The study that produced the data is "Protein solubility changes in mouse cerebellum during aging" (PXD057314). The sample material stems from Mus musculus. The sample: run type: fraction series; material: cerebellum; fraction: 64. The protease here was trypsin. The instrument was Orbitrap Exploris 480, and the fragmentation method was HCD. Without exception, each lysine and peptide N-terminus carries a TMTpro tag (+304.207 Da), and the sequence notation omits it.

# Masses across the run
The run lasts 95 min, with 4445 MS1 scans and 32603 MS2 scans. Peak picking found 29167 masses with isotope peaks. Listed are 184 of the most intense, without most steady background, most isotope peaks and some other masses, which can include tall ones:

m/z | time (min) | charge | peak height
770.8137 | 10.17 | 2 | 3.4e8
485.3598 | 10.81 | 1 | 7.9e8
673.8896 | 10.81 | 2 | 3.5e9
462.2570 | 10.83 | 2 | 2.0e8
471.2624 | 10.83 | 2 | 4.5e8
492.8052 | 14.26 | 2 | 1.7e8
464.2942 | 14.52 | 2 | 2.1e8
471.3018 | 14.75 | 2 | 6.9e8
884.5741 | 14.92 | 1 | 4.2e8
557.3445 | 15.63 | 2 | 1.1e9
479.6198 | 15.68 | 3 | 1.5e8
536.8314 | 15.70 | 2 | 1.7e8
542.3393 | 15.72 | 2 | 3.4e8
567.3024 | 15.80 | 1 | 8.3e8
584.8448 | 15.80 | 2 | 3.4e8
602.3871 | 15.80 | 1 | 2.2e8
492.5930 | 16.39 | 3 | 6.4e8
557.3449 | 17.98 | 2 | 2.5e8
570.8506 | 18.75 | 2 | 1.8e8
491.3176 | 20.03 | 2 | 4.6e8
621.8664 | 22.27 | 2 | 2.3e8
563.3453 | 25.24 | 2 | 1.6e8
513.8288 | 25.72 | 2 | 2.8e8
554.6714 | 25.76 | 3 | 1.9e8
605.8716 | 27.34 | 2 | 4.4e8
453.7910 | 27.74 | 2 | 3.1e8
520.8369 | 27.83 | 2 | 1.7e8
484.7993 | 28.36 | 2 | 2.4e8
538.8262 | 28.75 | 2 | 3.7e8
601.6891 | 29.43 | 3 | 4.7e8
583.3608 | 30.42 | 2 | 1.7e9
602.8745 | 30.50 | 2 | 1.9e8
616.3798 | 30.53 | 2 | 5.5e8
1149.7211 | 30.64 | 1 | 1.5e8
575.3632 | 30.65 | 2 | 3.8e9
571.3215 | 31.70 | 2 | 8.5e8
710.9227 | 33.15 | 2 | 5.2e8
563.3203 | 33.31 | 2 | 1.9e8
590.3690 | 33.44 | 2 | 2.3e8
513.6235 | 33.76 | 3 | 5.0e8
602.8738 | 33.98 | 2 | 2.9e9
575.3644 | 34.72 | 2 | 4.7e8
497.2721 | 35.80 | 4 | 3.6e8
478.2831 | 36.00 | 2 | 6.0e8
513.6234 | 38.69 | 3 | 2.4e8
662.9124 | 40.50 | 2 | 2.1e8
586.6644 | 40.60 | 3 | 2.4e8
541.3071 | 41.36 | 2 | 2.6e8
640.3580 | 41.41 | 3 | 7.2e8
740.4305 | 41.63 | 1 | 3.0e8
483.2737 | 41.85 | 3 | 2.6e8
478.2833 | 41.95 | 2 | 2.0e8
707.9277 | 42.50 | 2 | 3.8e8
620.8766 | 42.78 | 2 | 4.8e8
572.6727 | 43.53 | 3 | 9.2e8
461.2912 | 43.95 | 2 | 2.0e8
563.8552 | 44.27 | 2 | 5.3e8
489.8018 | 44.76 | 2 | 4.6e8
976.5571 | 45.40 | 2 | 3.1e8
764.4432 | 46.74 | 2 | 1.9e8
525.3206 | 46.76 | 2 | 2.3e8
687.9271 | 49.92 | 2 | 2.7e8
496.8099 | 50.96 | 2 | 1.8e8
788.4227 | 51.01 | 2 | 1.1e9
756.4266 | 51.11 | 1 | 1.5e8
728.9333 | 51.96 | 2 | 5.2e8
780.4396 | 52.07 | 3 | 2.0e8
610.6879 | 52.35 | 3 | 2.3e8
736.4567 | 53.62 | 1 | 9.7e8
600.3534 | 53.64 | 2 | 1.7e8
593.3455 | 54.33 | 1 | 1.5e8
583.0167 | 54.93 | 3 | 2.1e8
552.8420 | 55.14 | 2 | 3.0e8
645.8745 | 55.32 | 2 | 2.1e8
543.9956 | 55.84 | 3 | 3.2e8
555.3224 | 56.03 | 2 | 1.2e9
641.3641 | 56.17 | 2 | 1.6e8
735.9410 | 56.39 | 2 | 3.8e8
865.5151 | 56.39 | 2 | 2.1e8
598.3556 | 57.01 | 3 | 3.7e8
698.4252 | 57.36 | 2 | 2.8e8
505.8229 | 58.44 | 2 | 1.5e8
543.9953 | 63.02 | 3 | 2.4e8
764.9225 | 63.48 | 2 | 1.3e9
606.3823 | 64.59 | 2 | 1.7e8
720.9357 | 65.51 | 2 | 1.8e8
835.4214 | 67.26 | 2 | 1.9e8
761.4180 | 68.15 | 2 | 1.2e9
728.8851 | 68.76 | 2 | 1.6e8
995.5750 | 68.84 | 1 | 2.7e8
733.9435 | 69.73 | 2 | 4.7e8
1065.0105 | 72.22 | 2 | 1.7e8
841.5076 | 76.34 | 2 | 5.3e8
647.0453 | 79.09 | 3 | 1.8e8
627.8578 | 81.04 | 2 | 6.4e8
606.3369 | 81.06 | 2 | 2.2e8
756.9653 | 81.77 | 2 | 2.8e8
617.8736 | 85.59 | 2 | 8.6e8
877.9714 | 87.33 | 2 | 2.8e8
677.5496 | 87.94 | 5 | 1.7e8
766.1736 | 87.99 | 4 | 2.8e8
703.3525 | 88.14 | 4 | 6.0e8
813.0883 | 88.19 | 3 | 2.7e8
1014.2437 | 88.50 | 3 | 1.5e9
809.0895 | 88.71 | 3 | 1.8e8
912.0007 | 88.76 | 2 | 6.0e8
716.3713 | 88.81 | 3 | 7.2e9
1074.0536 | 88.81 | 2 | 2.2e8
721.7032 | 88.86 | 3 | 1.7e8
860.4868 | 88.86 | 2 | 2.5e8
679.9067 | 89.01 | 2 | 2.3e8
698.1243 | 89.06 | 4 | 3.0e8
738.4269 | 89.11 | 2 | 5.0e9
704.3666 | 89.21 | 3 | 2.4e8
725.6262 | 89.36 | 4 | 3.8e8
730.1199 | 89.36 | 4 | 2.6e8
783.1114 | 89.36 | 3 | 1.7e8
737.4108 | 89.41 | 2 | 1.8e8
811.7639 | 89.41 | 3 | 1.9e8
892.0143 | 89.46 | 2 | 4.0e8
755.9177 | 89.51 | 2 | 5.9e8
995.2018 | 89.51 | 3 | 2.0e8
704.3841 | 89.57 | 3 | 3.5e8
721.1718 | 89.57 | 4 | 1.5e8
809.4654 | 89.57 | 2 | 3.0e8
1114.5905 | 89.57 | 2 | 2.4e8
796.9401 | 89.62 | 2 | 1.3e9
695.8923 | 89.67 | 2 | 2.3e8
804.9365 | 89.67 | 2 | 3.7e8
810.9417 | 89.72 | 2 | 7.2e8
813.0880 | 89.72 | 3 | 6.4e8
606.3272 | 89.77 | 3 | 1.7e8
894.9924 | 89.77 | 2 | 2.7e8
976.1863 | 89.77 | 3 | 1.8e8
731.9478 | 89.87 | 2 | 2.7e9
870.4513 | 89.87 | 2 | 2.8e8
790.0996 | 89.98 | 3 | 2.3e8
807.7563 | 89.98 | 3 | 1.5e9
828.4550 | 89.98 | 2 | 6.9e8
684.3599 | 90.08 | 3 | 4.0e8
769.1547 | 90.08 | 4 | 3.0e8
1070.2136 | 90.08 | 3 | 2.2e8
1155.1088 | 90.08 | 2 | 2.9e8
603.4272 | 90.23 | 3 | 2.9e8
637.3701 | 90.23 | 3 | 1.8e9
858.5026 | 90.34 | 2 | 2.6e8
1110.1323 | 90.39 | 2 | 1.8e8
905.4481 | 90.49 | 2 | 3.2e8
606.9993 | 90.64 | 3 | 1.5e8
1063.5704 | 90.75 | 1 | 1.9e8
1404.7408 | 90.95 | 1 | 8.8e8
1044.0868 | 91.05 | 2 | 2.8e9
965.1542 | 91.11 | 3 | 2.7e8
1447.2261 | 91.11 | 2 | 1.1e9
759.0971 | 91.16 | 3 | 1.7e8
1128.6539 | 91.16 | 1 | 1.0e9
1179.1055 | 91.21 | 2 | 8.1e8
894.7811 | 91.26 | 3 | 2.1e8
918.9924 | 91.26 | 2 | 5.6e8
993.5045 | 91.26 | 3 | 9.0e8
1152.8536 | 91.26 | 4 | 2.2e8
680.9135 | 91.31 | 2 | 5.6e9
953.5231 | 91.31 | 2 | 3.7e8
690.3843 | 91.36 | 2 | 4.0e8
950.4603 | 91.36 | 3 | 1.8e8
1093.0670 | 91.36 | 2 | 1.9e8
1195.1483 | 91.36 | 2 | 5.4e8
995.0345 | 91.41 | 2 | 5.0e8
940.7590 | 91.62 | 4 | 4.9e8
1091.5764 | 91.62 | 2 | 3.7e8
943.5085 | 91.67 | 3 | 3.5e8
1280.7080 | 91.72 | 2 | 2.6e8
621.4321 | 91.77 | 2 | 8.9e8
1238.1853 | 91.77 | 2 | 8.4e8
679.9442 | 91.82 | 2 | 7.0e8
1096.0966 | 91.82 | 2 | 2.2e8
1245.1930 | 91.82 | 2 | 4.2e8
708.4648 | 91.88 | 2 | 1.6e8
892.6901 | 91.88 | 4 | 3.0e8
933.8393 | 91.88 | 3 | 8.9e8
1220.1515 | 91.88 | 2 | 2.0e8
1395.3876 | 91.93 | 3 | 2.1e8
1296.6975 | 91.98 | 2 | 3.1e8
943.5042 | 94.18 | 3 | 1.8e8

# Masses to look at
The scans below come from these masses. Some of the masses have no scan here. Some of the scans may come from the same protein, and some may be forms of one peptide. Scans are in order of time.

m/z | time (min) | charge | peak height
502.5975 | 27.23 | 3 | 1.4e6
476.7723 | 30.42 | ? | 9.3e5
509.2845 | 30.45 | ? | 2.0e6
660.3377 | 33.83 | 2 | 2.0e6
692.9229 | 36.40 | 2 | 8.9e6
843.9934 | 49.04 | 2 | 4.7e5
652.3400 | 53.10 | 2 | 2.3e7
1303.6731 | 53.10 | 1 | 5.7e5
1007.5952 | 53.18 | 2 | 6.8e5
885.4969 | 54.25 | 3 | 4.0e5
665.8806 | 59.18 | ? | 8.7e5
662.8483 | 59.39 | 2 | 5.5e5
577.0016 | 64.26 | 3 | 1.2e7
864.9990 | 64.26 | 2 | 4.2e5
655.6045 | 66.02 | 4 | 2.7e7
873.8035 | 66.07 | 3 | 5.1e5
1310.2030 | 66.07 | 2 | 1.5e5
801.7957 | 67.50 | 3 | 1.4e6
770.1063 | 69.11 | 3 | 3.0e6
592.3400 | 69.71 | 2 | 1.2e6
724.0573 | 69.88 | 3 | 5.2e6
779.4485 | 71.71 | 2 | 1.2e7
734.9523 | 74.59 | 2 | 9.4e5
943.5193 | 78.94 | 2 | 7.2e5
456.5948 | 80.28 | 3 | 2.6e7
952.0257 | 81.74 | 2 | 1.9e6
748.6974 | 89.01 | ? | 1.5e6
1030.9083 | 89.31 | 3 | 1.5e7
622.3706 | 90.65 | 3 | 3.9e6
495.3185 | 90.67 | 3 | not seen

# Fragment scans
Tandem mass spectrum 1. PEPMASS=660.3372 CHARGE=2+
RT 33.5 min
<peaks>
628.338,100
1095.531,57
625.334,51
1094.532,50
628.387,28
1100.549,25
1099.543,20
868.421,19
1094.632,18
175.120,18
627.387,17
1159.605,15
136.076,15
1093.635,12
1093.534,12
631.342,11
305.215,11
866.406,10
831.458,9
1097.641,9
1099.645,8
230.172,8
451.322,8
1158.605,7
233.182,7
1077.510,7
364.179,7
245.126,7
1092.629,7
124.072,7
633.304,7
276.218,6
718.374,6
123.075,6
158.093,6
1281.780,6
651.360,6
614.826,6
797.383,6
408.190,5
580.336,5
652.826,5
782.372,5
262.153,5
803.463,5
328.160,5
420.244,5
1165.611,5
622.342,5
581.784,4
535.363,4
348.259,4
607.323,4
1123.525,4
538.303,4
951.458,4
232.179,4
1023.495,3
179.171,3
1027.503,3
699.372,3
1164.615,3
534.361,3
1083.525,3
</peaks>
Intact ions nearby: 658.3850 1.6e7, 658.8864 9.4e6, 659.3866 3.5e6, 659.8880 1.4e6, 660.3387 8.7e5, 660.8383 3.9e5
Possible peptides:
1. M[Oxidation]AGDSLYSR, probability 0.99
Protein: Actin-binding LIM protein 2 (Ablim2, Q8BL65)
Peaks accounted for: 136.08 -> imm. Y | 158.09 -> y1-NH3 | 175.12 -> y1 | 245.13 -> y2-NH3 | 262.15 -> y2 | 305.22 -> cleaved tag | 408.19 -> y3-NH3 | 538.30 -> y4 | 607.32 -> y5-H2O | 625.33 -> y5 | 628.34 -> parent-CH4SO++ | 631.34 -> b4-CH4SO | 718.37 -> b5-CH4SO | 782.37 -> b5 | 797.38 -> y7 | 831.46 -> b6-CH4SO | 868.42 -> y8

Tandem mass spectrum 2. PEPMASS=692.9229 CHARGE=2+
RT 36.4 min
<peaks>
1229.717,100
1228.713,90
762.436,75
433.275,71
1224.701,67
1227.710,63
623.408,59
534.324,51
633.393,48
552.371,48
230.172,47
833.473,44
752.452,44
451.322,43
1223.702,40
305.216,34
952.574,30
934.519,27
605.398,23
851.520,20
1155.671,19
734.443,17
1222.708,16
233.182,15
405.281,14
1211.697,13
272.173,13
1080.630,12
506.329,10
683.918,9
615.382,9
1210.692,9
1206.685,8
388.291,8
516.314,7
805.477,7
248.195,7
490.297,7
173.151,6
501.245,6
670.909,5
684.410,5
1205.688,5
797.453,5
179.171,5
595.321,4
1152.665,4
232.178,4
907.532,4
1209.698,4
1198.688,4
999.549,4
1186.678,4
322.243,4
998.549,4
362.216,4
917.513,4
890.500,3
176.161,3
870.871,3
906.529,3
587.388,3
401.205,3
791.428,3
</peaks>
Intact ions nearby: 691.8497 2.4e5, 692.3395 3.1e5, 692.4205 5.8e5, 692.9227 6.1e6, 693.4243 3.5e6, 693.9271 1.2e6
Possible peptides:
1. QTVEATK, probability 0.99
Protein: Nesprin-1 (Syne1, Q6ZWR6)
Peaks accounted for: 305.22 -> cleaved tag | 401.21 -> TVEA internal | 405.28 -> a1 | 433.28 -> b1 | 451.32 -> y1 | 506.33 -> a2 | 516.31 -> b2-H2O | 534.32 -> b2 | 552.37 -> y2 | 605.40 -> a3 | 615.38 -> b3-H2O | 623.41 -> y3 | 633.39 -> b3 | 683.92 -> parent-H2O++ | 684.41 -> parent-NH3++ | 734.44 -> y4-H2O | 752.45 -> y4 | 762.44 -> b4 | 805.48 -> a5 | 833.47 -> b5 | 851.52 -> y5 | 906.53 -> a6 | 934.52 -> b6 | 952.57 -> y6

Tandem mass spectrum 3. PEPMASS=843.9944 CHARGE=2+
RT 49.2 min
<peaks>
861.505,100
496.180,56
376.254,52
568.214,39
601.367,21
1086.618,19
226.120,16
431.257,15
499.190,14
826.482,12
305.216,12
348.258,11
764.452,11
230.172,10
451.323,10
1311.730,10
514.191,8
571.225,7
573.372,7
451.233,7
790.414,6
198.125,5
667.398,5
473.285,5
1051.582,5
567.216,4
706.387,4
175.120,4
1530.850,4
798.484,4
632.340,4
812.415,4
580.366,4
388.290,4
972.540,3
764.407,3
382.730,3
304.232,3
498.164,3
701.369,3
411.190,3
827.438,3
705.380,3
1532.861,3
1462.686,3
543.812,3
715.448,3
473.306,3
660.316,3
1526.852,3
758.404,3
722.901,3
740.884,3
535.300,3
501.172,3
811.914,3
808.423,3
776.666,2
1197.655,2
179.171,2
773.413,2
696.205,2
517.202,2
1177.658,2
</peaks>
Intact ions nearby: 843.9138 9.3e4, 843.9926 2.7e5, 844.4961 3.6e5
Possible peptides:
1. APQPQPPSEK, probability 0.99
Protein: Conserved oligomeric Golgi complex subunit 1 (Cog1, Q9Z160)
Peaks accounted for: 198.13 -> PQ-CO internal | 226.12 -> PQ internal | 305.22 -> cleaved tag | 348.26 -> a1 | 376.25 -> b1 | 411.19 -> PPSE internal | 431.26 -> y5++ | 451.23 -> PQPQ internal | 451.32 -> y1 | 473.31 -> b2 | 535.30 -> y7-NH3++ | 543.81 -> y7++ | 573.37 -> a3 | 580.37 -> y2 | 601.37 -> b3 | 667.40 -> y3 | 764.45 -> y4 | 798.48 -> a5 | 826.48 -> b5 | 861.51 -> y5 | 972.54 -> y6-NH3 | 1086.62 -> y7 | 1197.66 -> y8-NH3 | 1311.73 -> y9

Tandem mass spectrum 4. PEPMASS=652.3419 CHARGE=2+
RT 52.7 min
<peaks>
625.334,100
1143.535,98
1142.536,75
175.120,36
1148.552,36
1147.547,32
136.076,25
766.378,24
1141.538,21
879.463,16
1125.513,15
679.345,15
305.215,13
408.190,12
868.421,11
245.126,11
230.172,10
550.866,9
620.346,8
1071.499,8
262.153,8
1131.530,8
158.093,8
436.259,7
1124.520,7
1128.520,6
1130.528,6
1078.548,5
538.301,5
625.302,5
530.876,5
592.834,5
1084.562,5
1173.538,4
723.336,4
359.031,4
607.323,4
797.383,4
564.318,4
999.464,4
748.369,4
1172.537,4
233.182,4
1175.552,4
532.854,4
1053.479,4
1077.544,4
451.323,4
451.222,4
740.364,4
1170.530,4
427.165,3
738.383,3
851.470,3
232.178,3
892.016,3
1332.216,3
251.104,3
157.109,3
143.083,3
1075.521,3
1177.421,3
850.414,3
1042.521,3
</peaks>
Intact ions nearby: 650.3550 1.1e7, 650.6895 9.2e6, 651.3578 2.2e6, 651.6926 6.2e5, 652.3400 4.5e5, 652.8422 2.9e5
Relative to scan 1, the neutral mass is about 15.99 Da lighter. The peaks in common include scan 1's y1, y2, y4, y5, y7 and y8. Moved by the same mass: that scan's b5 to 766.38.
Possible peptides:
1. MAGDSLYSR, probability 0.99
Protein: Actin-binding LIM protein 2 (Ablim2, Q8BL65)
Peaks accounted for: 136.08 -> imm. Y | 157.11 -> y1-H2O | 158.09 -> y1-NH3 | 175.12 -> y1 | 245.13 -> y2-NH3 | 251.10 -> YS internal | 262.15 -> y2 | 305.22 -> cleaved tag | 408.19 -> y3-NH3 | 436.26 -> b1 | 451.22 -> SLYS internal | 538.30 -> y4 | 564.32 -> b3 | 607.32 -> y5-H2O | 625.33 -> y5 | 679.35 -> b4 | 723.34 -> y6-NH3 | 738.38 -> a5 | 740.36 -> y6 | 748.37 -> b5-H2O | 766.38 -> b5 | 797.38 -> y7 | 850.41 -> y8-H2O | 851.47 -> a6 | 868.42 -> y8 | 879.46 -> b6 | 1042.52 -> b7

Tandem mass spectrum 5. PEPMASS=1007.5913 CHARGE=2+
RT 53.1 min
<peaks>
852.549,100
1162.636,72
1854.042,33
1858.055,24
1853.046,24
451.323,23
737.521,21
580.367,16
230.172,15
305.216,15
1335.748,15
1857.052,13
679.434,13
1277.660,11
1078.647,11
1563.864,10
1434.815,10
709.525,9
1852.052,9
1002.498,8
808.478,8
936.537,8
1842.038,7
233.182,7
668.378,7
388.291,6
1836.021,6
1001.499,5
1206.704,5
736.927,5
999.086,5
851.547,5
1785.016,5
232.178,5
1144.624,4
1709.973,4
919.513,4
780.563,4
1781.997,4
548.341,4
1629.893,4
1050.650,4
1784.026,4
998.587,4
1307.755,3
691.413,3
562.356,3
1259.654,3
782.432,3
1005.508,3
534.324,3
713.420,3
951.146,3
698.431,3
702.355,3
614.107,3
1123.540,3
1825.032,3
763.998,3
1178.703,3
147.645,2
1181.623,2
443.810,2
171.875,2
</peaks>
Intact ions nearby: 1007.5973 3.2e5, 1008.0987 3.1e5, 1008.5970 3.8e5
Possible peptides:
1. KDPEQEVEK, probability 0.99
Protein: Serrate RNA effector molecule homolog (Srrt, Q99MR6)
Peaks accounted for: 305.22 -> cleaved tag | 451.32 -> y1 | 562.36 -> y2-H2O | 580.37 -> y2 | 668.38 -> b6++ | 679.43 -> y3 | 709.53 -> a1 | 737.52 -> b1 | 782.43 -> b8++ | 808.48 -> y4 | 852.55 -> b2 | 919.51 -> y5-NH3 | 936.54 -> y5 | 998.59 -> parent-H2O++ | 999.09 -> parent-NH3++ | 1050.65 -> a4 | 1078.65 -> b4 | 1144.62 -> y7-H2O | 1162.64 -> y7 | 1178.70 -> a5 | 1206.70 -> b5 | 1259.65 -> y8-H2O | 1277.66 -> y8 | 1307.76 -> a6 | 1335.75 -> b6 | 1434.82 -> b7 | 1563.86 -> b8

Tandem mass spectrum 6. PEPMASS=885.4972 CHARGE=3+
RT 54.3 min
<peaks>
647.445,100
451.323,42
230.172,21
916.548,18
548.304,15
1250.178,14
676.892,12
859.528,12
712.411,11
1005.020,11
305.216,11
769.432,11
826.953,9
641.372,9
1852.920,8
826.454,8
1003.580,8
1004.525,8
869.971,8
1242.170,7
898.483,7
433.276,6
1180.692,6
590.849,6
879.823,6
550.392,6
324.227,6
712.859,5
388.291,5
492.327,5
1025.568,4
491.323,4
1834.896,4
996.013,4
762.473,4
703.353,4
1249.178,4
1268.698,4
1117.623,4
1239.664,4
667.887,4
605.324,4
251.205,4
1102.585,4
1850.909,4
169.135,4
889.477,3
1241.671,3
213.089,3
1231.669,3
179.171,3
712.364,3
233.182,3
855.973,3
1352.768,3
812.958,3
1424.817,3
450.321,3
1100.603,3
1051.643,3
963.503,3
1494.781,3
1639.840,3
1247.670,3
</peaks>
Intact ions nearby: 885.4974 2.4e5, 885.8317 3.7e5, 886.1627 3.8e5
Possible peptides:
1. QDAKETAANNSGPDPVK, probability 0.99
Protein: MAP7 domain-containing protein 1 (Map7d1, A2AJI0)
Peaks accounted for: 213.09 -> PD internal | 305.22 -> cleaved tag | 324.23 -> y3++ | 433.28 -> b1 | 451.32 -> y1 | 548.30 -> b2 | 550.39 -> y2 | 590.85 -> b5++ | 641.37 -> b6++ | 647.45 -> y3 | 667.89 -> b7-H2O++ | 676.89 -> b7++ | 712.41 -> b8++ | 762.47 -> y4 | 769.43 -> b9++ | 826.45 -> b10++ | 826.95 -> b10++ isotope | 859.53 -> y5 | 869.97 -> b11++ | 879.82 -> parent-NH3+++ | 889.48 -> b12-H2O++ | 898.48 -> b12++ | 916.55 -> y6 | 996.01 -> b14-NH3++ | 1003.58 -> y7 | 1004.53 -> b14++ | 1005.02 -> b14++ isotope | 1051.64 -> b4 | 1100.60 -> y8-NH3 | 1102.59 -> b16++ | 1117.62 -> y8 | 1180.69 -> b5 | 1231.67 -> y9 | 1352.77 -> b7

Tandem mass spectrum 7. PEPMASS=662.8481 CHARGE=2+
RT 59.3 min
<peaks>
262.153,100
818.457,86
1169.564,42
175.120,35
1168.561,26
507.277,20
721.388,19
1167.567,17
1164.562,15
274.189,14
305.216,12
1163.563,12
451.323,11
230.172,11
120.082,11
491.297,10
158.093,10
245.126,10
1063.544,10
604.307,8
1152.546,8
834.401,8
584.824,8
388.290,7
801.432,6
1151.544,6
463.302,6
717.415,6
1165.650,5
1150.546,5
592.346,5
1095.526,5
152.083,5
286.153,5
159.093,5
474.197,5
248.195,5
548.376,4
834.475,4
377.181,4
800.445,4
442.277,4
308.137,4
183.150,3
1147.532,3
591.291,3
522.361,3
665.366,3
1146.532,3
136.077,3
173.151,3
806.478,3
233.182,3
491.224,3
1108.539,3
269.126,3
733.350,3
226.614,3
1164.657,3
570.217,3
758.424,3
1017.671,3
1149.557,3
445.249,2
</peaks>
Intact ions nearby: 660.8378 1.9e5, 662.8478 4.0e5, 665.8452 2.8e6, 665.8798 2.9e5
Possible peptides:
1. WTEINDSR, probability 0.99
Protein: FAST kinase domain-containing protein 4 (Tbrg4, Q91YM4)
Peaks accounted for: 158.09 -> y1-NH3 | 159.09 -> imm. W | 175.12 -> y1 | 245.13 -> y2-NH3 | 262.15 -> y2 | 305.22 -> cleaved tag | 377.18 -> y3 | 463.30 -> a1 | 474.20 -> y4-NH3 | 491.22 -> y4 | 491.30 -> b1 | 592.35 -> b2 | 604.31 -> y5 | 721.39 -> b3 | 733.35 -> y6 | 806.48 -> a4 | 834.40 -> y7 | 834.48 -> b4 | 1063.54 -> b6

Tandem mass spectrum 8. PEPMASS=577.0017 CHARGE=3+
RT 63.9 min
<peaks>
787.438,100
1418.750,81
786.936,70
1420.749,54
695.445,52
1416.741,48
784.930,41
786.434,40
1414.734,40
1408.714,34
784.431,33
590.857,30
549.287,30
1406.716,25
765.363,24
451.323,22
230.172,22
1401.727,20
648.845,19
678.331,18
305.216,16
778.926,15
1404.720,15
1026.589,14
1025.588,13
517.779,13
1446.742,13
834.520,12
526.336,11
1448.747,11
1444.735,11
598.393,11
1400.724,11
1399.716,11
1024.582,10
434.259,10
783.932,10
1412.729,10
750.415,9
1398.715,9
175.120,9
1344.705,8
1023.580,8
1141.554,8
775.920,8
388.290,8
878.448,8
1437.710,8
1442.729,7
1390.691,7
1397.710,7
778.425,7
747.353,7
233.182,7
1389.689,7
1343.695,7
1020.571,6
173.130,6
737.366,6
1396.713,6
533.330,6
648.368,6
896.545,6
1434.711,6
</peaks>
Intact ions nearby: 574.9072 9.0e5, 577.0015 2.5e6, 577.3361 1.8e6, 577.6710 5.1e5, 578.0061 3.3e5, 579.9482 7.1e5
Possible peptides:
1. EDESIRPFK, probability 0.99
Protein: Epoxide hydrolase 1 (Ephx1, Q9D379)
Peaks accounted for: 305.22 -> cleaved tag | 434.26 -> b1 | 451.32 -> y1 | 517.78 -> b6++ | 526.34 -> y6++ | 549.29 -> b2 | 590.86 -> y7++ | 598.39 -> y2 | 648.37 -> y8++ | 678.33 -> b3 | 695.45 -> y3 | 737.37 -> a4 | 747.35 -> b4-H2O | 765.36 -> b4 | 834.52 -> y4-NH3 | 878.45 -> b5

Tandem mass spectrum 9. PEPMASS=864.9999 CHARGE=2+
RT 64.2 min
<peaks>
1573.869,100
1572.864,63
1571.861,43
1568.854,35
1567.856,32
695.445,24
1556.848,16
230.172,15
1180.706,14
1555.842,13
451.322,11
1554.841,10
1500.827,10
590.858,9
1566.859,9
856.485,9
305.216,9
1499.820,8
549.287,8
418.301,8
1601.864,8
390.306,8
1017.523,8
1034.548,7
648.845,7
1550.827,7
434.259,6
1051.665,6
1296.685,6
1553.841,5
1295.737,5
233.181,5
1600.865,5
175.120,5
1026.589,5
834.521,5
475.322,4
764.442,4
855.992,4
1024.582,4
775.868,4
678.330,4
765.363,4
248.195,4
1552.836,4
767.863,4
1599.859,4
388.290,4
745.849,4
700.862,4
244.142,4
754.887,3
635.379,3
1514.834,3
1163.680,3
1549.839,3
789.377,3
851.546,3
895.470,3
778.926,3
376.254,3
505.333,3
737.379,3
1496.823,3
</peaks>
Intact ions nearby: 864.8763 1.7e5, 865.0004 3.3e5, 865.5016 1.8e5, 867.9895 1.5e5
The same neutral mass as scan 8, at another charge and at about the same time. Shared peaks include that scan's b1, b2, b3, b4, y1, y3 and y7++.
Possible peptides:
1. EDESIRPFK, probability 0.99
Protein: Epoxide hydrolase 1 (Ephx1, Q9D379)
Peaks accounted for: 305.22 -> cleaved tag | 434.26 -> b1 | 451.32 -> y1 | 549.29 -> b2 | 590.86 -> y7++ | 678.33 -> b3 | 695.45 -> y3 | 765.36 -> b4 | 834.52 -> y4-NH3 | 851.55 -> y4 | 855.99 -> parent-H2O++ | 856.49 -> parent-NH3++ | 1017.52 -> b6-NH3 | 1034.55 -> b6 | 1051.67 -> y6 | 1163.68 -> y7-NH3 | 1180.71 -> y7 | 1295.74 -> y8

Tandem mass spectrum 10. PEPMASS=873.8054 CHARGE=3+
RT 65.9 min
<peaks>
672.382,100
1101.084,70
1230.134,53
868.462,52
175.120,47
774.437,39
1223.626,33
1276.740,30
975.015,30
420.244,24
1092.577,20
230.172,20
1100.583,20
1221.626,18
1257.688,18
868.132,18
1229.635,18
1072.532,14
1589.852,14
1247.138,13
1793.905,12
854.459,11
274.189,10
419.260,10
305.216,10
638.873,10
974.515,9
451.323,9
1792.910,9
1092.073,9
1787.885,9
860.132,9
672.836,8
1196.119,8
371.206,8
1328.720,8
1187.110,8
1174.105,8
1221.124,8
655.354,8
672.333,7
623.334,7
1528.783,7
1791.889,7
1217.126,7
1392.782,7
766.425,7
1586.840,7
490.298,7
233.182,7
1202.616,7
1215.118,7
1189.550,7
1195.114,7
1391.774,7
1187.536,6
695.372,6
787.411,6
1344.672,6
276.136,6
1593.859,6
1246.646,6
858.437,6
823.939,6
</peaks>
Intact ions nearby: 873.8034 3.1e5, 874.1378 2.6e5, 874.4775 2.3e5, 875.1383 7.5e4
Possible peptides:
1. DFQYVDRDGKDQGVNVR, probability 0.99
Protein: Epsin-1 (Epn1, Q80VP1)
Peaks accounted for: 175.12 -> y1 | 274.19 -> y2 | 305.22 -> cleaved tag | 371.21 -> y3-NH3 | 420.24 -> b1 | 638.87 -> y9++ | 655.35 -> y6-NH3 | 672.33 -> b8++ | 672.38 -> y6 | 672.84 -> b8++ isotope | 695.37 -> b3 | 774.44 -> y11++ | 787.41 -> y7 | 858.44 -> b4 | 868.13 -> parent-NH3+++ | 868.46 -> parent-NH3+++ isotope | 974.52 -> b11++ | 1072.53 -> b6 | 1092.07 -> y16-NH3++ | 1092.58 -> y16-NH3++ isotope | 1100.58 -> y16++ | 1276.74 -> y9 | 1391.77 -> y10 | 1392.78 -> y10 isotope

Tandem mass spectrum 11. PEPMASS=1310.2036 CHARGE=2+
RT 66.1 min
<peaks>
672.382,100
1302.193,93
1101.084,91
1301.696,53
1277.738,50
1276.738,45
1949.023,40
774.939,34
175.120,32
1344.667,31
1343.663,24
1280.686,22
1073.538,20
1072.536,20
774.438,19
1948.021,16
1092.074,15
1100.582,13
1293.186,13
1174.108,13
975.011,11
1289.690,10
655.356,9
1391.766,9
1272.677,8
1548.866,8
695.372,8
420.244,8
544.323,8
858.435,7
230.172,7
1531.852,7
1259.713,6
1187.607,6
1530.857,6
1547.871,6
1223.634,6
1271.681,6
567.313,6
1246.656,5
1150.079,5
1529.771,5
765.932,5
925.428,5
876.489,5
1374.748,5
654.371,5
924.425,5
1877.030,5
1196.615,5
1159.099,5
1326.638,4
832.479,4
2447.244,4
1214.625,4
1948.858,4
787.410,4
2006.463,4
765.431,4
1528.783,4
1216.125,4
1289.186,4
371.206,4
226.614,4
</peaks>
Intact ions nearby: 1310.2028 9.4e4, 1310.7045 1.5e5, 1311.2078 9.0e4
The same neutral mass as scan 10, at another charge and at about the same time. The peaks in common include that scan's b6, y1, y6, y7, y9, y10, y11++ and y16++.
Possible peptides:
1. DFQYVDRDGKDQGVNVR, probability 0.99
Protein: Epsin-1 (Epn1, Q80VP1)
Peaks accounted for: 175.12 -> y1 | 371.21 -> y3-NH3 | 420.24 -> b1 | 544.32 -> y5 | 567.31 -> b2 | 655.36 -> y6-NH3 | 672.38 -> y6 | 695.37 -> b3 | 765.43 -> y11-H2O++ | 765.93 -> y11-H2O++ isotope | 774.44 -> y11++ | 774.94 -> y11++ isotope | 787.41 -> y7 | 858.44 -> b4 | 1072.54 -> b6 | 1073.54 -> b6 isotope | 1092.07 -> y16-NH3++ | 1100.58 -> y16++ | 1214.63 -> b16-NH3++ | 1259.71 -> y9-NH3 | 1276.74 -> y9 | 1277.74 -> y9 isotope | 1301.70 -> parent-NH3++ | 1302.19 -> parent-NH3++ isotope | 1326.64 -> b8-NH3 | 1343.66 -> b8 | 1344.67 -> b8 isotope | 1374.75 -> y10-NH3 | 1391.77 -> y10 | 1547.87 -> y11 | 1548.87 -> y11 isotope | 1948.02 -> b11

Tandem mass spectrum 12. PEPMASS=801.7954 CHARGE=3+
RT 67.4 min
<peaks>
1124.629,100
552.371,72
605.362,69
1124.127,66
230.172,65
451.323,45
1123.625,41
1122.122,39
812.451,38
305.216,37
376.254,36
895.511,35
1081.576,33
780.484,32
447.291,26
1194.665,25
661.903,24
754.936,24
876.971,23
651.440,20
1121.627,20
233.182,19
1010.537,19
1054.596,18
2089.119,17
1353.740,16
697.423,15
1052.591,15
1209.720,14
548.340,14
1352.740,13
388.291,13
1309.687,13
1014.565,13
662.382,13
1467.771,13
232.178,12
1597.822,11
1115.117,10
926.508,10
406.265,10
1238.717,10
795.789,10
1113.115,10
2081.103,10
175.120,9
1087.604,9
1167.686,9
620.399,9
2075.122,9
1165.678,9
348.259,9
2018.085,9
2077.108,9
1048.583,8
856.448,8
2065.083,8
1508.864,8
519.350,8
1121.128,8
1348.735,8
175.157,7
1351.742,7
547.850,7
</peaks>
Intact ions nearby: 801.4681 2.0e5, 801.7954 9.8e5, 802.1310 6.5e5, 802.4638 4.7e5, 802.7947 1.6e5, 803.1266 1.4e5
Possible peptides:
1. AATNKDIADDEVTK, probability 0.99
Protein: Nesprin-1 (Syne1, Q6ZWR6)
Peaks accounted for: 305.22 -> cleaved tag | 348.26 -> a1 | 376.25 -> b1 | 447.29 -> b2 | 451.32 -> y1 | 547.85 -> b5++ | 548.34 -> b3 | 552.37 -> y2 | 605.36 -> b6++ | 651.44 -> y3 | 661.90 -> b7++ | 662.38 -> b4 | 697.42 -> b8++ | 754.94 -> b9++ | 780.48 -> y4 | 795.79 -> parent-H2O+++ | 812.45 -> b10++ | 876.97 -> b11++ | 895.51 -> y5 | 926.51 -> b12++ | 1010.54 -> y6 | 1014.57 -> y13++ | 1081.58 -> y7 | 1194.67 -> y8 | 1209.72 -> b6 | 1309.69 -> y9 | 1508.86 -> b9

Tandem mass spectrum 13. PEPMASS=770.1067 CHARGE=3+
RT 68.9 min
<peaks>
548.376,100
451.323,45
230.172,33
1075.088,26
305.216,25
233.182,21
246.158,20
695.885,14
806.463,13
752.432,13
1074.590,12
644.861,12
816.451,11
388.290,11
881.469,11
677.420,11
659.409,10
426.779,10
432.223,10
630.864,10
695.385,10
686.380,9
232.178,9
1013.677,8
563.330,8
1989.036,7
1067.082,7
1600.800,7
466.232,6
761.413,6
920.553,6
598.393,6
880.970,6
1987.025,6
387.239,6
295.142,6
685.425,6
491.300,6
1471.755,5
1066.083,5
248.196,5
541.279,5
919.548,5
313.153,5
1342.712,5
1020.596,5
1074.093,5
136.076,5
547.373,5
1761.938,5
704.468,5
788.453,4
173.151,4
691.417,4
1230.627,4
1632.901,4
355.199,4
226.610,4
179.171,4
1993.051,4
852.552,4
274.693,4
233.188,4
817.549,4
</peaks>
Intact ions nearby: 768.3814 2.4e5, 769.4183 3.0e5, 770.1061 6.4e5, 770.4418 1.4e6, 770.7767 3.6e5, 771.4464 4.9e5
Possible peptides:
1. KDEGSYTLEEPK, probability 0.99
Protein: Syndecan-3 (Sdc3, Q64519)
Peaks accounted for: 136.08 -> imm. Y | 274.69 -> y2++ | 305.22 -> cleaved tag | 426.78 -> b2++ | 451.32 -> y1 | 491.30 -> b3++ | 548.38 -> y2 | 563.33 -> b5++ | 644.86 -> b6++ | 659.41 -> y3-H2O | 677.42 -> y3 | 686.38 -> b7-H2O++ | 695.39 -> b7++ | 695.89 -> b7++ isotope | 788.45 -> y4-H2O | 806.46 -> y4 | 816.45 -> b9++ | 852.55 -> b2 | 880.97 -> b10++ | 881.47 -> b10++ isotope | 919.55 -> y5 | 1020.60 -> y6

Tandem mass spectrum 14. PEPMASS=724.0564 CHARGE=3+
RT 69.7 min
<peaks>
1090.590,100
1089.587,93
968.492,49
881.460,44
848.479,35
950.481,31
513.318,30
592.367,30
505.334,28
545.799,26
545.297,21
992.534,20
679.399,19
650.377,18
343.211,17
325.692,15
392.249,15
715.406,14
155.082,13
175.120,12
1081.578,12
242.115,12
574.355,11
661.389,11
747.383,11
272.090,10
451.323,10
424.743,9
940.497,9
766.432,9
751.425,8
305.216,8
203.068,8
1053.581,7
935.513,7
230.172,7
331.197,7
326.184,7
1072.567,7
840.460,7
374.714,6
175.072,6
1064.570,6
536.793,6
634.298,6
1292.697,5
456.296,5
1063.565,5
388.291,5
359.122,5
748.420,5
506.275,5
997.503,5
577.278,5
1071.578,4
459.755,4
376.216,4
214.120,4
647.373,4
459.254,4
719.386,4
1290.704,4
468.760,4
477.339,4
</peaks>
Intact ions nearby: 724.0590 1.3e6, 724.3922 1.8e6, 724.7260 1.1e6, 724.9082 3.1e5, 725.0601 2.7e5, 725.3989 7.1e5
Possible peptides:
1. SLSSSDSLPGSPTHGLPAR, probability 0.99
Protein: Microtubule-associated serine/threonine-protein kinase 1 (Mast1, Q9R1L5)
Peaks accounted for: 155.08 -> PG internal | 175.07 -> SS internal | 175.12 -> y1 | 203.07 -> SD internal | 242.12 -> PGS internal | 305.22 -> cleaved tag | 325.69 -> y6++ | 326.18 -> y3-NH3 | 343.21 -> y3 | 376.22 -> y7++ | 392.25 -> b1 | 424.74 -> y8++ | 456.30 -> y4 | 459.25 -> y9-H2O++ | 459.76 -> y9-H2O++ isotope | 477.34 -> a2 | 505.33 -> b2 | 506.28 -> PTHGL internal | 513.32 -> y5 | 545.30 -> y11++ | 545.80 -> y11++ isotope | 574.36 -> b3-H2O | 577.28 -> PGSPTH internal | 592.37 -> b3 | 650.38 -> y6 | 661.39 -> b4-H2O | 679.40 -> b4 | 748.42 -> b5-H2O | 751.43 -> y7 | 766.43 -> b5 | 848.48 -> y8 | 881.46 -> b6 | 935.51 -> y9 | 940.50 -> a7 | 950.48 -> b7-H2O | 968.49 -> b7 | 992.53 -> y10 | 1053.58 -> a8 | 1063.57 -> b8-H2O | 1064.57 -> b8-H2O isotope | 1071.58 -> y11-H2O | 1072.57 -> y11-NH3 | 1081.58 -> b8 | 1089.59 -> y11 | 1090.59 -> y11 isotope

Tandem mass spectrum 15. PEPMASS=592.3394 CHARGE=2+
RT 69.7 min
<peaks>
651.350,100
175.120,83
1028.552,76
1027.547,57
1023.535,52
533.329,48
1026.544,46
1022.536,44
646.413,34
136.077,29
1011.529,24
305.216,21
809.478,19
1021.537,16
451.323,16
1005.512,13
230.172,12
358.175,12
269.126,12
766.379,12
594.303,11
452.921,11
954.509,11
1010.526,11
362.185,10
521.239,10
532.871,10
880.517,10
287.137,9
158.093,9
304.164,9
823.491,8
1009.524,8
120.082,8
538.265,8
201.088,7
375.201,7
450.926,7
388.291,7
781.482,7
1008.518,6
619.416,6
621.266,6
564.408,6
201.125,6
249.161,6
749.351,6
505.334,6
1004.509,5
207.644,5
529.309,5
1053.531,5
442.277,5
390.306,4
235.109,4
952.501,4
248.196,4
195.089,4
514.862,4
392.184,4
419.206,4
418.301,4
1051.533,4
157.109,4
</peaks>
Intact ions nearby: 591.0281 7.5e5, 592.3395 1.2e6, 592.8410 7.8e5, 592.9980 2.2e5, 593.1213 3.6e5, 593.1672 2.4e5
Possible peptides:
1. IDIYAER, probability 0.99
Protein: ATPase MORC2A (Morc2a, Q69ZX6)
Peaks accounted for: 136.08 -> imm. Y | 157.11 -> y1-H2O | 158.09 -> y1-NH3 | 175.12 -> y1 | 201.09 -> AE internal | 235.11 -> YA internal | 287.14 -> y2-NH3 | 304.16 -> y2 | 305.22 -> cleaved tag | 358.18 -> y3-NH3 | 375.20 -> y3 | 390.31 -> a1 | 392.18 -> DIY internal | 418.30 -> b1 | 505.33 -> a2 | 521.24 -> y4-NH3 | 533.33 -> b2 | 538.27 -> y4 | 646.41 -> b3 | 651.35 -> y5 | 749.35 -> y6-NH3 | 766.38 -> y6 | 781.48 -> a4 | 809.48 -> b4 | 880.52 -> b5

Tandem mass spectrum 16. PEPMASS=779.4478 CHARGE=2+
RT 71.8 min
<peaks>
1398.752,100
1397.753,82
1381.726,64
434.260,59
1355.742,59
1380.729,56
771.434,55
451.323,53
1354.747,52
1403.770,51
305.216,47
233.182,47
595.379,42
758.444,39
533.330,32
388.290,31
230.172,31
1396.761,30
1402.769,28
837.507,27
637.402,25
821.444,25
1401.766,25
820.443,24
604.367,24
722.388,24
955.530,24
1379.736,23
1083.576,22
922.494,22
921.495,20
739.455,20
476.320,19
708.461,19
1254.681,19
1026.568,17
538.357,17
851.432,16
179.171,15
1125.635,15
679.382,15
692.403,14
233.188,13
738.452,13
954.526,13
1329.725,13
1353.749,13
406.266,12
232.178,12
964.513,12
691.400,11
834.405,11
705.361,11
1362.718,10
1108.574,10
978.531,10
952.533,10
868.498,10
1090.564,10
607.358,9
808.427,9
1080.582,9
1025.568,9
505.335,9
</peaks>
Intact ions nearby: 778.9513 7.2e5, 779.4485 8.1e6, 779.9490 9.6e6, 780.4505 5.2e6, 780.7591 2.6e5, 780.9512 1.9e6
Possible peptides:
1. EVASETWK, probability 0.99
Protein: Neural cell adhesion molecule 2 (Ncam2, O35136)
Peaks accounted for: 305.22 -> cleaved tag | 406.27 -> a1 | 434.26 -> b1 | 451.32 -> y1 | 505.34 -> a2 | 533.33 -> b2 | 604.37 -> b3 | 637.40 -> y2 | 691.40 -> b4 | 738.45 -> y3 | 820.44 -> b5 | 821.44 -> b5 isotope | 921.50 -> b6 | 922.49 -> b6 isotope | 954.53 -> y5 | 1025.57 -> y6

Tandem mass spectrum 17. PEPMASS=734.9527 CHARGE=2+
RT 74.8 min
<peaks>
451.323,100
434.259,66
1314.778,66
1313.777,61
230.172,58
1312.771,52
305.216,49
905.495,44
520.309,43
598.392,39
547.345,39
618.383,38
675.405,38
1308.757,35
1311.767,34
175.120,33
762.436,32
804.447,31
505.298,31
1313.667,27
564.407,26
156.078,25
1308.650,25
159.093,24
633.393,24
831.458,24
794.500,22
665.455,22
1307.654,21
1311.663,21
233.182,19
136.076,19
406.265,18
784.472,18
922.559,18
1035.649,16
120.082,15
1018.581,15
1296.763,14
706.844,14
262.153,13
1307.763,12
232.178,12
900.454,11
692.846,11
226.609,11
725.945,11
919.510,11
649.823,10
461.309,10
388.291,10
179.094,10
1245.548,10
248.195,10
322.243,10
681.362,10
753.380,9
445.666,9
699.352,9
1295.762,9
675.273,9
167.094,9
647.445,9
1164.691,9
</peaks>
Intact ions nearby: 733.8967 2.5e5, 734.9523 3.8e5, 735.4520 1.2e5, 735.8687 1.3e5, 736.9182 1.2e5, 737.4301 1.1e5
Possible peptides:
1. ELQETLK, probability 0.75
2. ELQETIK, probability 0.20
Protein: FAST kinase domain-containing protein 4 (Tbrg4, Q91YM4) (or a close relative)
Peaks accounted for (best match): 305.22 -> cleaved tag | 406.27 -> a1 | 434.26 -> b1 | 451.32 -> y1 | 547.35 -> b2 | 564.41 -> y2 | 647.45 -> y3-H2O | 665.46 -> y3 | 675.41 -> b3 | 725.95 -> parent-H2O++ | 794.50 -> y4 | 804.45 -> b4 | 905.50 -> b5 | 922.56 -> y5 | 1018.58 -> b6 | 1035.65 -> y6

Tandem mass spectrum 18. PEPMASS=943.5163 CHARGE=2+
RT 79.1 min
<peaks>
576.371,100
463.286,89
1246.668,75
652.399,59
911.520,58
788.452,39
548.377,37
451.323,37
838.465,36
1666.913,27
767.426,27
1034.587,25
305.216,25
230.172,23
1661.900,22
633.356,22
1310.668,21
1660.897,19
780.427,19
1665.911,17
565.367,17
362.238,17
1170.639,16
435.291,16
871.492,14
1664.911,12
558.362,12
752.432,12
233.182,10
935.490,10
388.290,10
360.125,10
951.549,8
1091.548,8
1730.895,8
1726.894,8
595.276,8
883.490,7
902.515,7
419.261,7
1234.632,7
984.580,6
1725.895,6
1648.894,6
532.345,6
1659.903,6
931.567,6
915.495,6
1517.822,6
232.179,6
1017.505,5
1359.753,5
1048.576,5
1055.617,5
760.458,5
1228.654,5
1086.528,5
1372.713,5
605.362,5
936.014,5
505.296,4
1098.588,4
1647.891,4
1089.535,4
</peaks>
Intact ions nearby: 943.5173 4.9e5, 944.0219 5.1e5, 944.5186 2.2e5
Possible peptides:
1. GTIPDM[Oxidation]IADSNK, probability 0.99
Protein: NEDD8-activating enzyme E1 regulatory subunit (Nae1, Q8VBW6)
Peaks accounted for: 305.22 -> cleaved tag | 360.13 -> PDM[Oxidation] internal | 362.24 -> b1 | 435.29 -> a2 | 451.32 -> y1 | 463.29 -> b2 | 548.38 -> a3 | 558.36 -> b3-H2O | 565.37 -> y2 | 576.37 -> b3 | 652.40 -> y3 | 760.46 -> a5 | 767.43 -> y4 | 788.45 -> b5 | 838.47 -> y5 | 871.49 -> b6-CH4SO | 911.52 -> parent-CH4SO++ | 935.49 -> b6 | 951.55 -> y6 | 984.58 -> b7-CH4SO | 1034.59 -> y7-CH4SO | 1048.58 -> b7 | 1055.62 -> b8-CH4SO | 1098.59 -> y7 | 1170.64 -> b9-CH4SO | 1234.63 -> b9 | 1246.67 -> y9-CH4SO | 1310.67 -> y9 | 1359.75 -> y10-CH4SO

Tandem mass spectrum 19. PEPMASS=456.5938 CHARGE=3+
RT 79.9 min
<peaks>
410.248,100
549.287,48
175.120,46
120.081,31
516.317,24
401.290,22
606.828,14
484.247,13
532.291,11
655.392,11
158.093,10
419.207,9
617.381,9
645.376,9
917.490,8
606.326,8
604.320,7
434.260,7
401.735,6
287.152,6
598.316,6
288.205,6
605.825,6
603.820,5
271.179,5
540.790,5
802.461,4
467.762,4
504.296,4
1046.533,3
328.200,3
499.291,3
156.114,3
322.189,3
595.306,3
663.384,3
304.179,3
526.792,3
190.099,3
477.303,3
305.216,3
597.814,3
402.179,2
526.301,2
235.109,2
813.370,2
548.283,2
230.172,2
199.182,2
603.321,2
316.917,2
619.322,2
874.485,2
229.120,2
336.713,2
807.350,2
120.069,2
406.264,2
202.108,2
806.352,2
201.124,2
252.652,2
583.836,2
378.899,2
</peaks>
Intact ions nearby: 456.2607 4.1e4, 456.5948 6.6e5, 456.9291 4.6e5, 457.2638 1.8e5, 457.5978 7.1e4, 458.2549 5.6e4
Possible peptides:
1. EDFRDLIR, probability 0.99
Protein: NEDD8-activating enzyme E1 regulatory subunit (Nae1, Q8VBW6)
Peaks accounted for: 120.08 -> imm. F | 158.09 -> y1-NH3 | 175.12 -> y1 | 201.12 -> DL-CO internal | 229.12 -> DL internal | 271.18 -> y2-NH3 | 288.21 -> y2 | 304.18 -> FR internal | 305.22 -> cleaved tag | 328.20 -> y5-NH3++ | 336.71 -> y5++ | 401.29 -> y3 | 401.74 -> y6-NH3++ | 406.26 -> a1 | 410.25 -> y6++ | 419.21 -> DFR internal | 434.26 -> b1 | 467.76 -> y7++ | 484.25 -> b5++ | 499.29 -> y4-NH3 | 516.32 -> y4 | 532.29 -> FRDL internal | 540.79 -> b6++ | 549.29 -> b2 | 655.39 -> y5-NH3 | 802.46 -> y6-NH3 | 917.49 -> y7-NH3

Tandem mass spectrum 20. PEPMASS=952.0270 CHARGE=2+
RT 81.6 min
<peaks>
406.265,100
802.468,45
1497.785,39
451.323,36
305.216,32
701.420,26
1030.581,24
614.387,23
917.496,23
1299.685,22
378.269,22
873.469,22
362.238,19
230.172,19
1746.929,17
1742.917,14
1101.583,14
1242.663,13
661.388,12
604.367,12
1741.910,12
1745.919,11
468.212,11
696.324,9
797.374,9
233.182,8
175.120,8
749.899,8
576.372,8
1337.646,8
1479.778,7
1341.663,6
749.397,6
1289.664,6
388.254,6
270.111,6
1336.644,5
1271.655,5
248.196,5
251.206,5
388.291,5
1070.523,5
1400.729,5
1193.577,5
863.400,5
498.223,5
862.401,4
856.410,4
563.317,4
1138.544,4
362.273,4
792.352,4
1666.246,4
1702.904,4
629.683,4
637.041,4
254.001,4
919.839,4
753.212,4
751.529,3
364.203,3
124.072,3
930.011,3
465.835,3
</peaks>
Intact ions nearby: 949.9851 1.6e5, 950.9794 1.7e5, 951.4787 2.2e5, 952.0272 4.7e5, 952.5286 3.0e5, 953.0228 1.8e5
Possible peptides:
1. TPTGPDLDTSYK, probability 0.99
Protein: Nesprin-1 (Syne1, Q6ZWR6)
Peaks accounted for: 270.11 -> GPD internal | 305.22 -> cleaved tag | 378.27 -> a1 | 406.27 -> b1 | 451.32 -> y1 | 468.21 -> PTGPD internal | 576.37 -> a3 | 604.37 -> b3 | 614.39 -> y2 | 661.39 -> b4 | 701.42 -> y3 | 749.40 -> y11++ | 749.90 -> y11++ isotope | 802.47 -> y4 | 873.47 -> b6 | 917.50 -> y5 | 1030.58 -> y6 | 1101.58 -> b8 | 1242.66 -> y8 | 1271.66 -> b10-H2O | 1289.66 -> b10 | 1299.69 -> y9 | 1400.73 -> y10 | 1479.78 -> y11-H2O | 1497.79 -> y11

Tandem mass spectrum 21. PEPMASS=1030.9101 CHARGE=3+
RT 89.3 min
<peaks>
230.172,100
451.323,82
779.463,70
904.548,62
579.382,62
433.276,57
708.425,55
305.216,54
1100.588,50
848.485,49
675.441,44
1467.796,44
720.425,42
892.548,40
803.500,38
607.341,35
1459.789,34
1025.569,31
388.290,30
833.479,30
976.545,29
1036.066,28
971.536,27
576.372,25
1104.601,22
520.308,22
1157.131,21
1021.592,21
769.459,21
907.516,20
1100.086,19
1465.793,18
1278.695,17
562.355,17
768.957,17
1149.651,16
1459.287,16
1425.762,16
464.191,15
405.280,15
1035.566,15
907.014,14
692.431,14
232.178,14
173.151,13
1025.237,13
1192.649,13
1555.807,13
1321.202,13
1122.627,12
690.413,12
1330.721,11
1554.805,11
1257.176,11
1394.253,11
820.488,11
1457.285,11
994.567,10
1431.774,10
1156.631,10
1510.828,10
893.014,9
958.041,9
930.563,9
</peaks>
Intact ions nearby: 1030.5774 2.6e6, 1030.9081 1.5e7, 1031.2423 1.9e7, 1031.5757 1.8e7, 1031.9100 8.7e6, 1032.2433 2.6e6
Possible peptides:
1. QSSLQQQKEFEQELAEQK, probability 0.99
Protein: Nesprin-1 (Syne1, Q6ZWR6)
Peaks accounted for: 305.22 -> cleaved tag | 405.28 -> a1 | 433.28 -> b1 | 451.32 -> y1 | 520.31 -> b2 | 562.36 -> y2-NH3 | 579.38 -> y2 | 607.34 -> b3 | 690.41 -> y3-H2O | 692.43 -> a4 | 708.43 -> y3 | 720.43 -> b4 | 768.96 -> b8++ | 769.46 -> b8++ isotope | 779.46 -> y4 | 820.49 -> a5 | 833.48 -> b9++ | 848.49 -> b5 | 892.55 -> y5 | 907.01 -> b10++ | 907.52 -> b10++ isotope | 971.54 -> b11++ | 976.55 -> b6 | 1021.59 -> y6 | 1025.24 -> parent-NH3+++ | 1025.57 -> parent-NH3+++ isotope | 1035.57 -> b12++ | 1036.07 -> b12++ isotope | 1100.09 -> b13++ | 1100.59 -> b13++ isotope | 1104.60 -> b7 | 1149.65 -> y7 | 1156.63 -> b14++ | 1157.13 -> b14++ isotope | 1278.70 -> y8 | 1321.20 -> y17-NH3++ | 1425.76 -> y9 | 1554.81 -> y10 | 1555.81 -> y10 isotope

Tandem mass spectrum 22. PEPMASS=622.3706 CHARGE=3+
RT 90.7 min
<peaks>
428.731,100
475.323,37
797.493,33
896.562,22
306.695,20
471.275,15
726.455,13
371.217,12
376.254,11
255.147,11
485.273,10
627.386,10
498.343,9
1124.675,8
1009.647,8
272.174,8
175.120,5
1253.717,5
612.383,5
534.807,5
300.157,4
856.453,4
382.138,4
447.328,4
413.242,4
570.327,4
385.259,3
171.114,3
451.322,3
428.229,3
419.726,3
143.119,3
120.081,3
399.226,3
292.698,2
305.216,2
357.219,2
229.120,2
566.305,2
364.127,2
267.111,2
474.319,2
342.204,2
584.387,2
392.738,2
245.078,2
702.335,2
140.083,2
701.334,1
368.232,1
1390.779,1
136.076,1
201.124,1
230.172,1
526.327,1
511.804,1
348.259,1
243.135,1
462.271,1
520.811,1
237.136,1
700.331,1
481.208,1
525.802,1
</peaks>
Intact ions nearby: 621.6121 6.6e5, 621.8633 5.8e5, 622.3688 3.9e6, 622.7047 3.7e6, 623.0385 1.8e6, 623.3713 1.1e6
Possible peptides:
1. AVHEDIVAVELLPR, probability 0.99
Protein: Exosome complex exonuclease RRP44 (Dis3, Q9CSH3)
Peaks accounted for: 143.12 -> VA-CO internal | 171.11 -> VA internal | 175.12 -> y1 | 201.12 -> DI-CO internal | 229.12 -> DI internal | 237.14 -> VH internal | 243.14 -> EL internal | 245.08 -> ED internal | 255.15 -> y2-NH3 | 267.11 -> HE internal | 272.17 -> y2 | 300.16 -> AVE internal | 305.22 -> cleaved tag | 306.70 -> b3++ | 342.20 -> VEL internal | 348.26 -> a1 | 364.13 -> HED-H2O internal | 368.23 -> y3-NH3 | 371.22 -> b4++ | 376.25 -> b1 | 382.14 -> HED internal | 385.26 -> y3 | 399.23 -> DIVA internal | 413.24 -> AVEL internal | 419.73 -> b5-H2O++ | 428.73 -> b5++ | 447.33 -> a2 | 475.32 -> b2 | 481.21 -> VHED internal | 485.27 -> b6++ | 498.34 -> y4 | 525.80 -> b7-H2O++ | 534.81 -> b7++ | 570.33 -> b8++ | 584.39 -> a3 | 612.38 -> b3 | 627.39 -> y5 | 726.46 -> y6 | 797.49 -> y7 | 856.45 -> b5 | 896.56 -> y8 | 1009.65 -> y9 | 1124.68 -> y10 | 1253.72 -> y11 | 1390.78 -> y12

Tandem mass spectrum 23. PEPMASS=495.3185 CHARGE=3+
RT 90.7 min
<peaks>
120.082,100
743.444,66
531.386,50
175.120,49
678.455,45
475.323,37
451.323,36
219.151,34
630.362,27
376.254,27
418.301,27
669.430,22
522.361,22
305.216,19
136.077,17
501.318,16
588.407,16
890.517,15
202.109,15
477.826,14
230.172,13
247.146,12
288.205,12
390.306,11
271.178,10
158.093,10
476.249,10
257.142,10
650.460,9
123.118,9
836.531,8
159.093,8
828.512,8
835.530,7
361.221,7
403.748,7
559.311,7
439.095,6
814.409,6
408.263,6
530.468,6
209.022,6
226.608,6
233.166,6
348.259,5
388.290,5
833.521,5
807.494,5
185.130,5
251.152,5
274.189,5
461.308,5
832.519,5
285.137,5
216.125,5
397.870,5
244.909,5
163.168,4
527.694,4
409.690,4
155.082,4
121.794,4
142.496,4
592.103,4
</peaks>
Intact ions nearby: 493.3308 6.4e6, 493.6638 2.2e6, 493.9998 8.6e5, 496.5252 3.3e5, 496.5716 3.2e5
Possible peptides:
1. ILFHFAK, probability 0.90
Protein: ADP-ribosylation factor-binding protein GGA3 (Gga3, Q8BMI3)
Peaks accounted for: 120.08 -> imm. F | 305.22 -> cleaved tag | 390.31 -> a1 | 403.75 -> y4++ | 408.26 -> b4++ | 418.30 -> b1 | 451.32 -> y1 | 522.36 -> y2 | 531.39 -> b2 | 650.46 -> a3 | 669.43 -> y3 | 678.46 -> b3

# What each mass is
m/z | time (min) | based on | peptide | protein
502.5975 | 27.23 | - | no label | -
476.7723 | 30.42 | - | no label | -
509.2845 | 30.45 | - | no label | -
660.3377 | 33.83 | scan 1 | M[Oxidation]AGDSLYSR | Ablim2
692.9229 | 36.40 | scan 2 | QTVEATK | Syne1
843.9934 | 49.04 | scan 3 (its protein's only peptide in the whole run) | APQPQPPSEK | Cog1 (rests on one peptide)
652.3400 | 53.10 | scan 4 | MAGDSLYSR | Ablim2
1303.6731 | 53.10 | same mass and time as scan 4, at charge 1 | MAGDSLYSR | Ablim2
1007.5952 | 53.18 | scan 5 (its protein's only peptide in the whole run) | KDPEQEVEK | Srrt (rests on one peptide)
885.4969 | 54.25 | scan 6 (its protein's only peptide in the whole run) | QDAKETAANNSGPDPVK | Map7d1 (rests on one peptide)
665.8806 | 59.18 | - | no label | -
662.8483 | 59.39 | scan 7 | WTEINDSR | Tbrg4
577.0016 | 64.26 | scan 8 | EDESIRPFK | Ephx1
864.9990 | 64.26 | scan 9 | EDESIRPFK | Ephx1
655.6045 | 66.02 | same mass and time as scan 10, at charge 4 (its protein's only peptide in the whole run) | DFQYVDRDGKDQGVNVR | Epn1 (rests on one peptide)
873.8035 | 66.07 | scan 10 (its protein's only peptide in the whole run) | DFQYVDRDGKDQGVNVR | Epn1 (rests on one peptide)
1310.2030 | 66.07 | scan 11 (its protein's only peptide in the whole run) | DFQYVDRDGKDQGVNVR | Epn1 (rests on one peptide)
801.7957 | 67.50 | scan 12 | AATNKDIADDEVTK | Syne1
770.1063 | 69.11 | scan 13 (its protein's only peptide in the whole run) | KDEGSYTLEEPK | Sdc3 (rests on one peptide)
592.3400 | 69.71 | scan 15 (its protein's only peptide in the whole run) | IDIYAER | Morc2a (rests on one peptide)
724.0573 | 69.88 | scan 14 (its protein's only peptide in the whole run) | SLSSSDSLPGSPTHGLPAR | Mast1 (rests on one peptide)
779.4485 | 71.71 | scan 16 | EVASETWK | Ncam2
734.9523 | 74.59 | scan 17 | ELQETLK (I or L uncertain) | Tbrg4 (or a close relative)
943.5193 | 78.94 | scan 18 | GTIPDM[Oxidation]IADSNK | Nae1
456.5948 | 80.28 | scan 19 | EDFRDLIR | Nae1
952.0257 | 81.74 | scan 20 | TPTGPDLDTSYK | Syne1
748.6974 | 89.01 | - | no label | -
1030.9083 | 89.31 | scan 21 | QSSLQQQKEFEQELAEQK | Syne1
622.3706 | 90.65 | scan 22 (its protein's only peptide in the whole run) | AVHEDIVAVELLPR | Dis3 (rests on one peptide)
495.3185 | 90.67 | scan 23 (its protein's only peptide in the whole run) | ILFHFAK | Gga3 (rests on one peptide)

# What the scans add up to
- Scans 2, 12, 20 and 21: 4 peptides of Nesprin-1 (Syne1, Q6ZWR6). These scans cover residues 1887-1893, 6237-6254, 7271-7284 and 8363-8374 of its 8799 residues.
- Scans 7 and 17: 2 peptides of FAST kinase domain-containing protein 4 (Tbrg4, Q91YM4). These scans cover residues 213-220 and 494-500 of its 630 residues. 1 of the peptides could also come from a close relative.
- Scans 18 and 19: 2 peptides of NEDD8-activating enzyme E1 regulatory subunit (Nae1, Q8VBW6). These scans cover residues 241-248 and 327-338 of its 534 residues.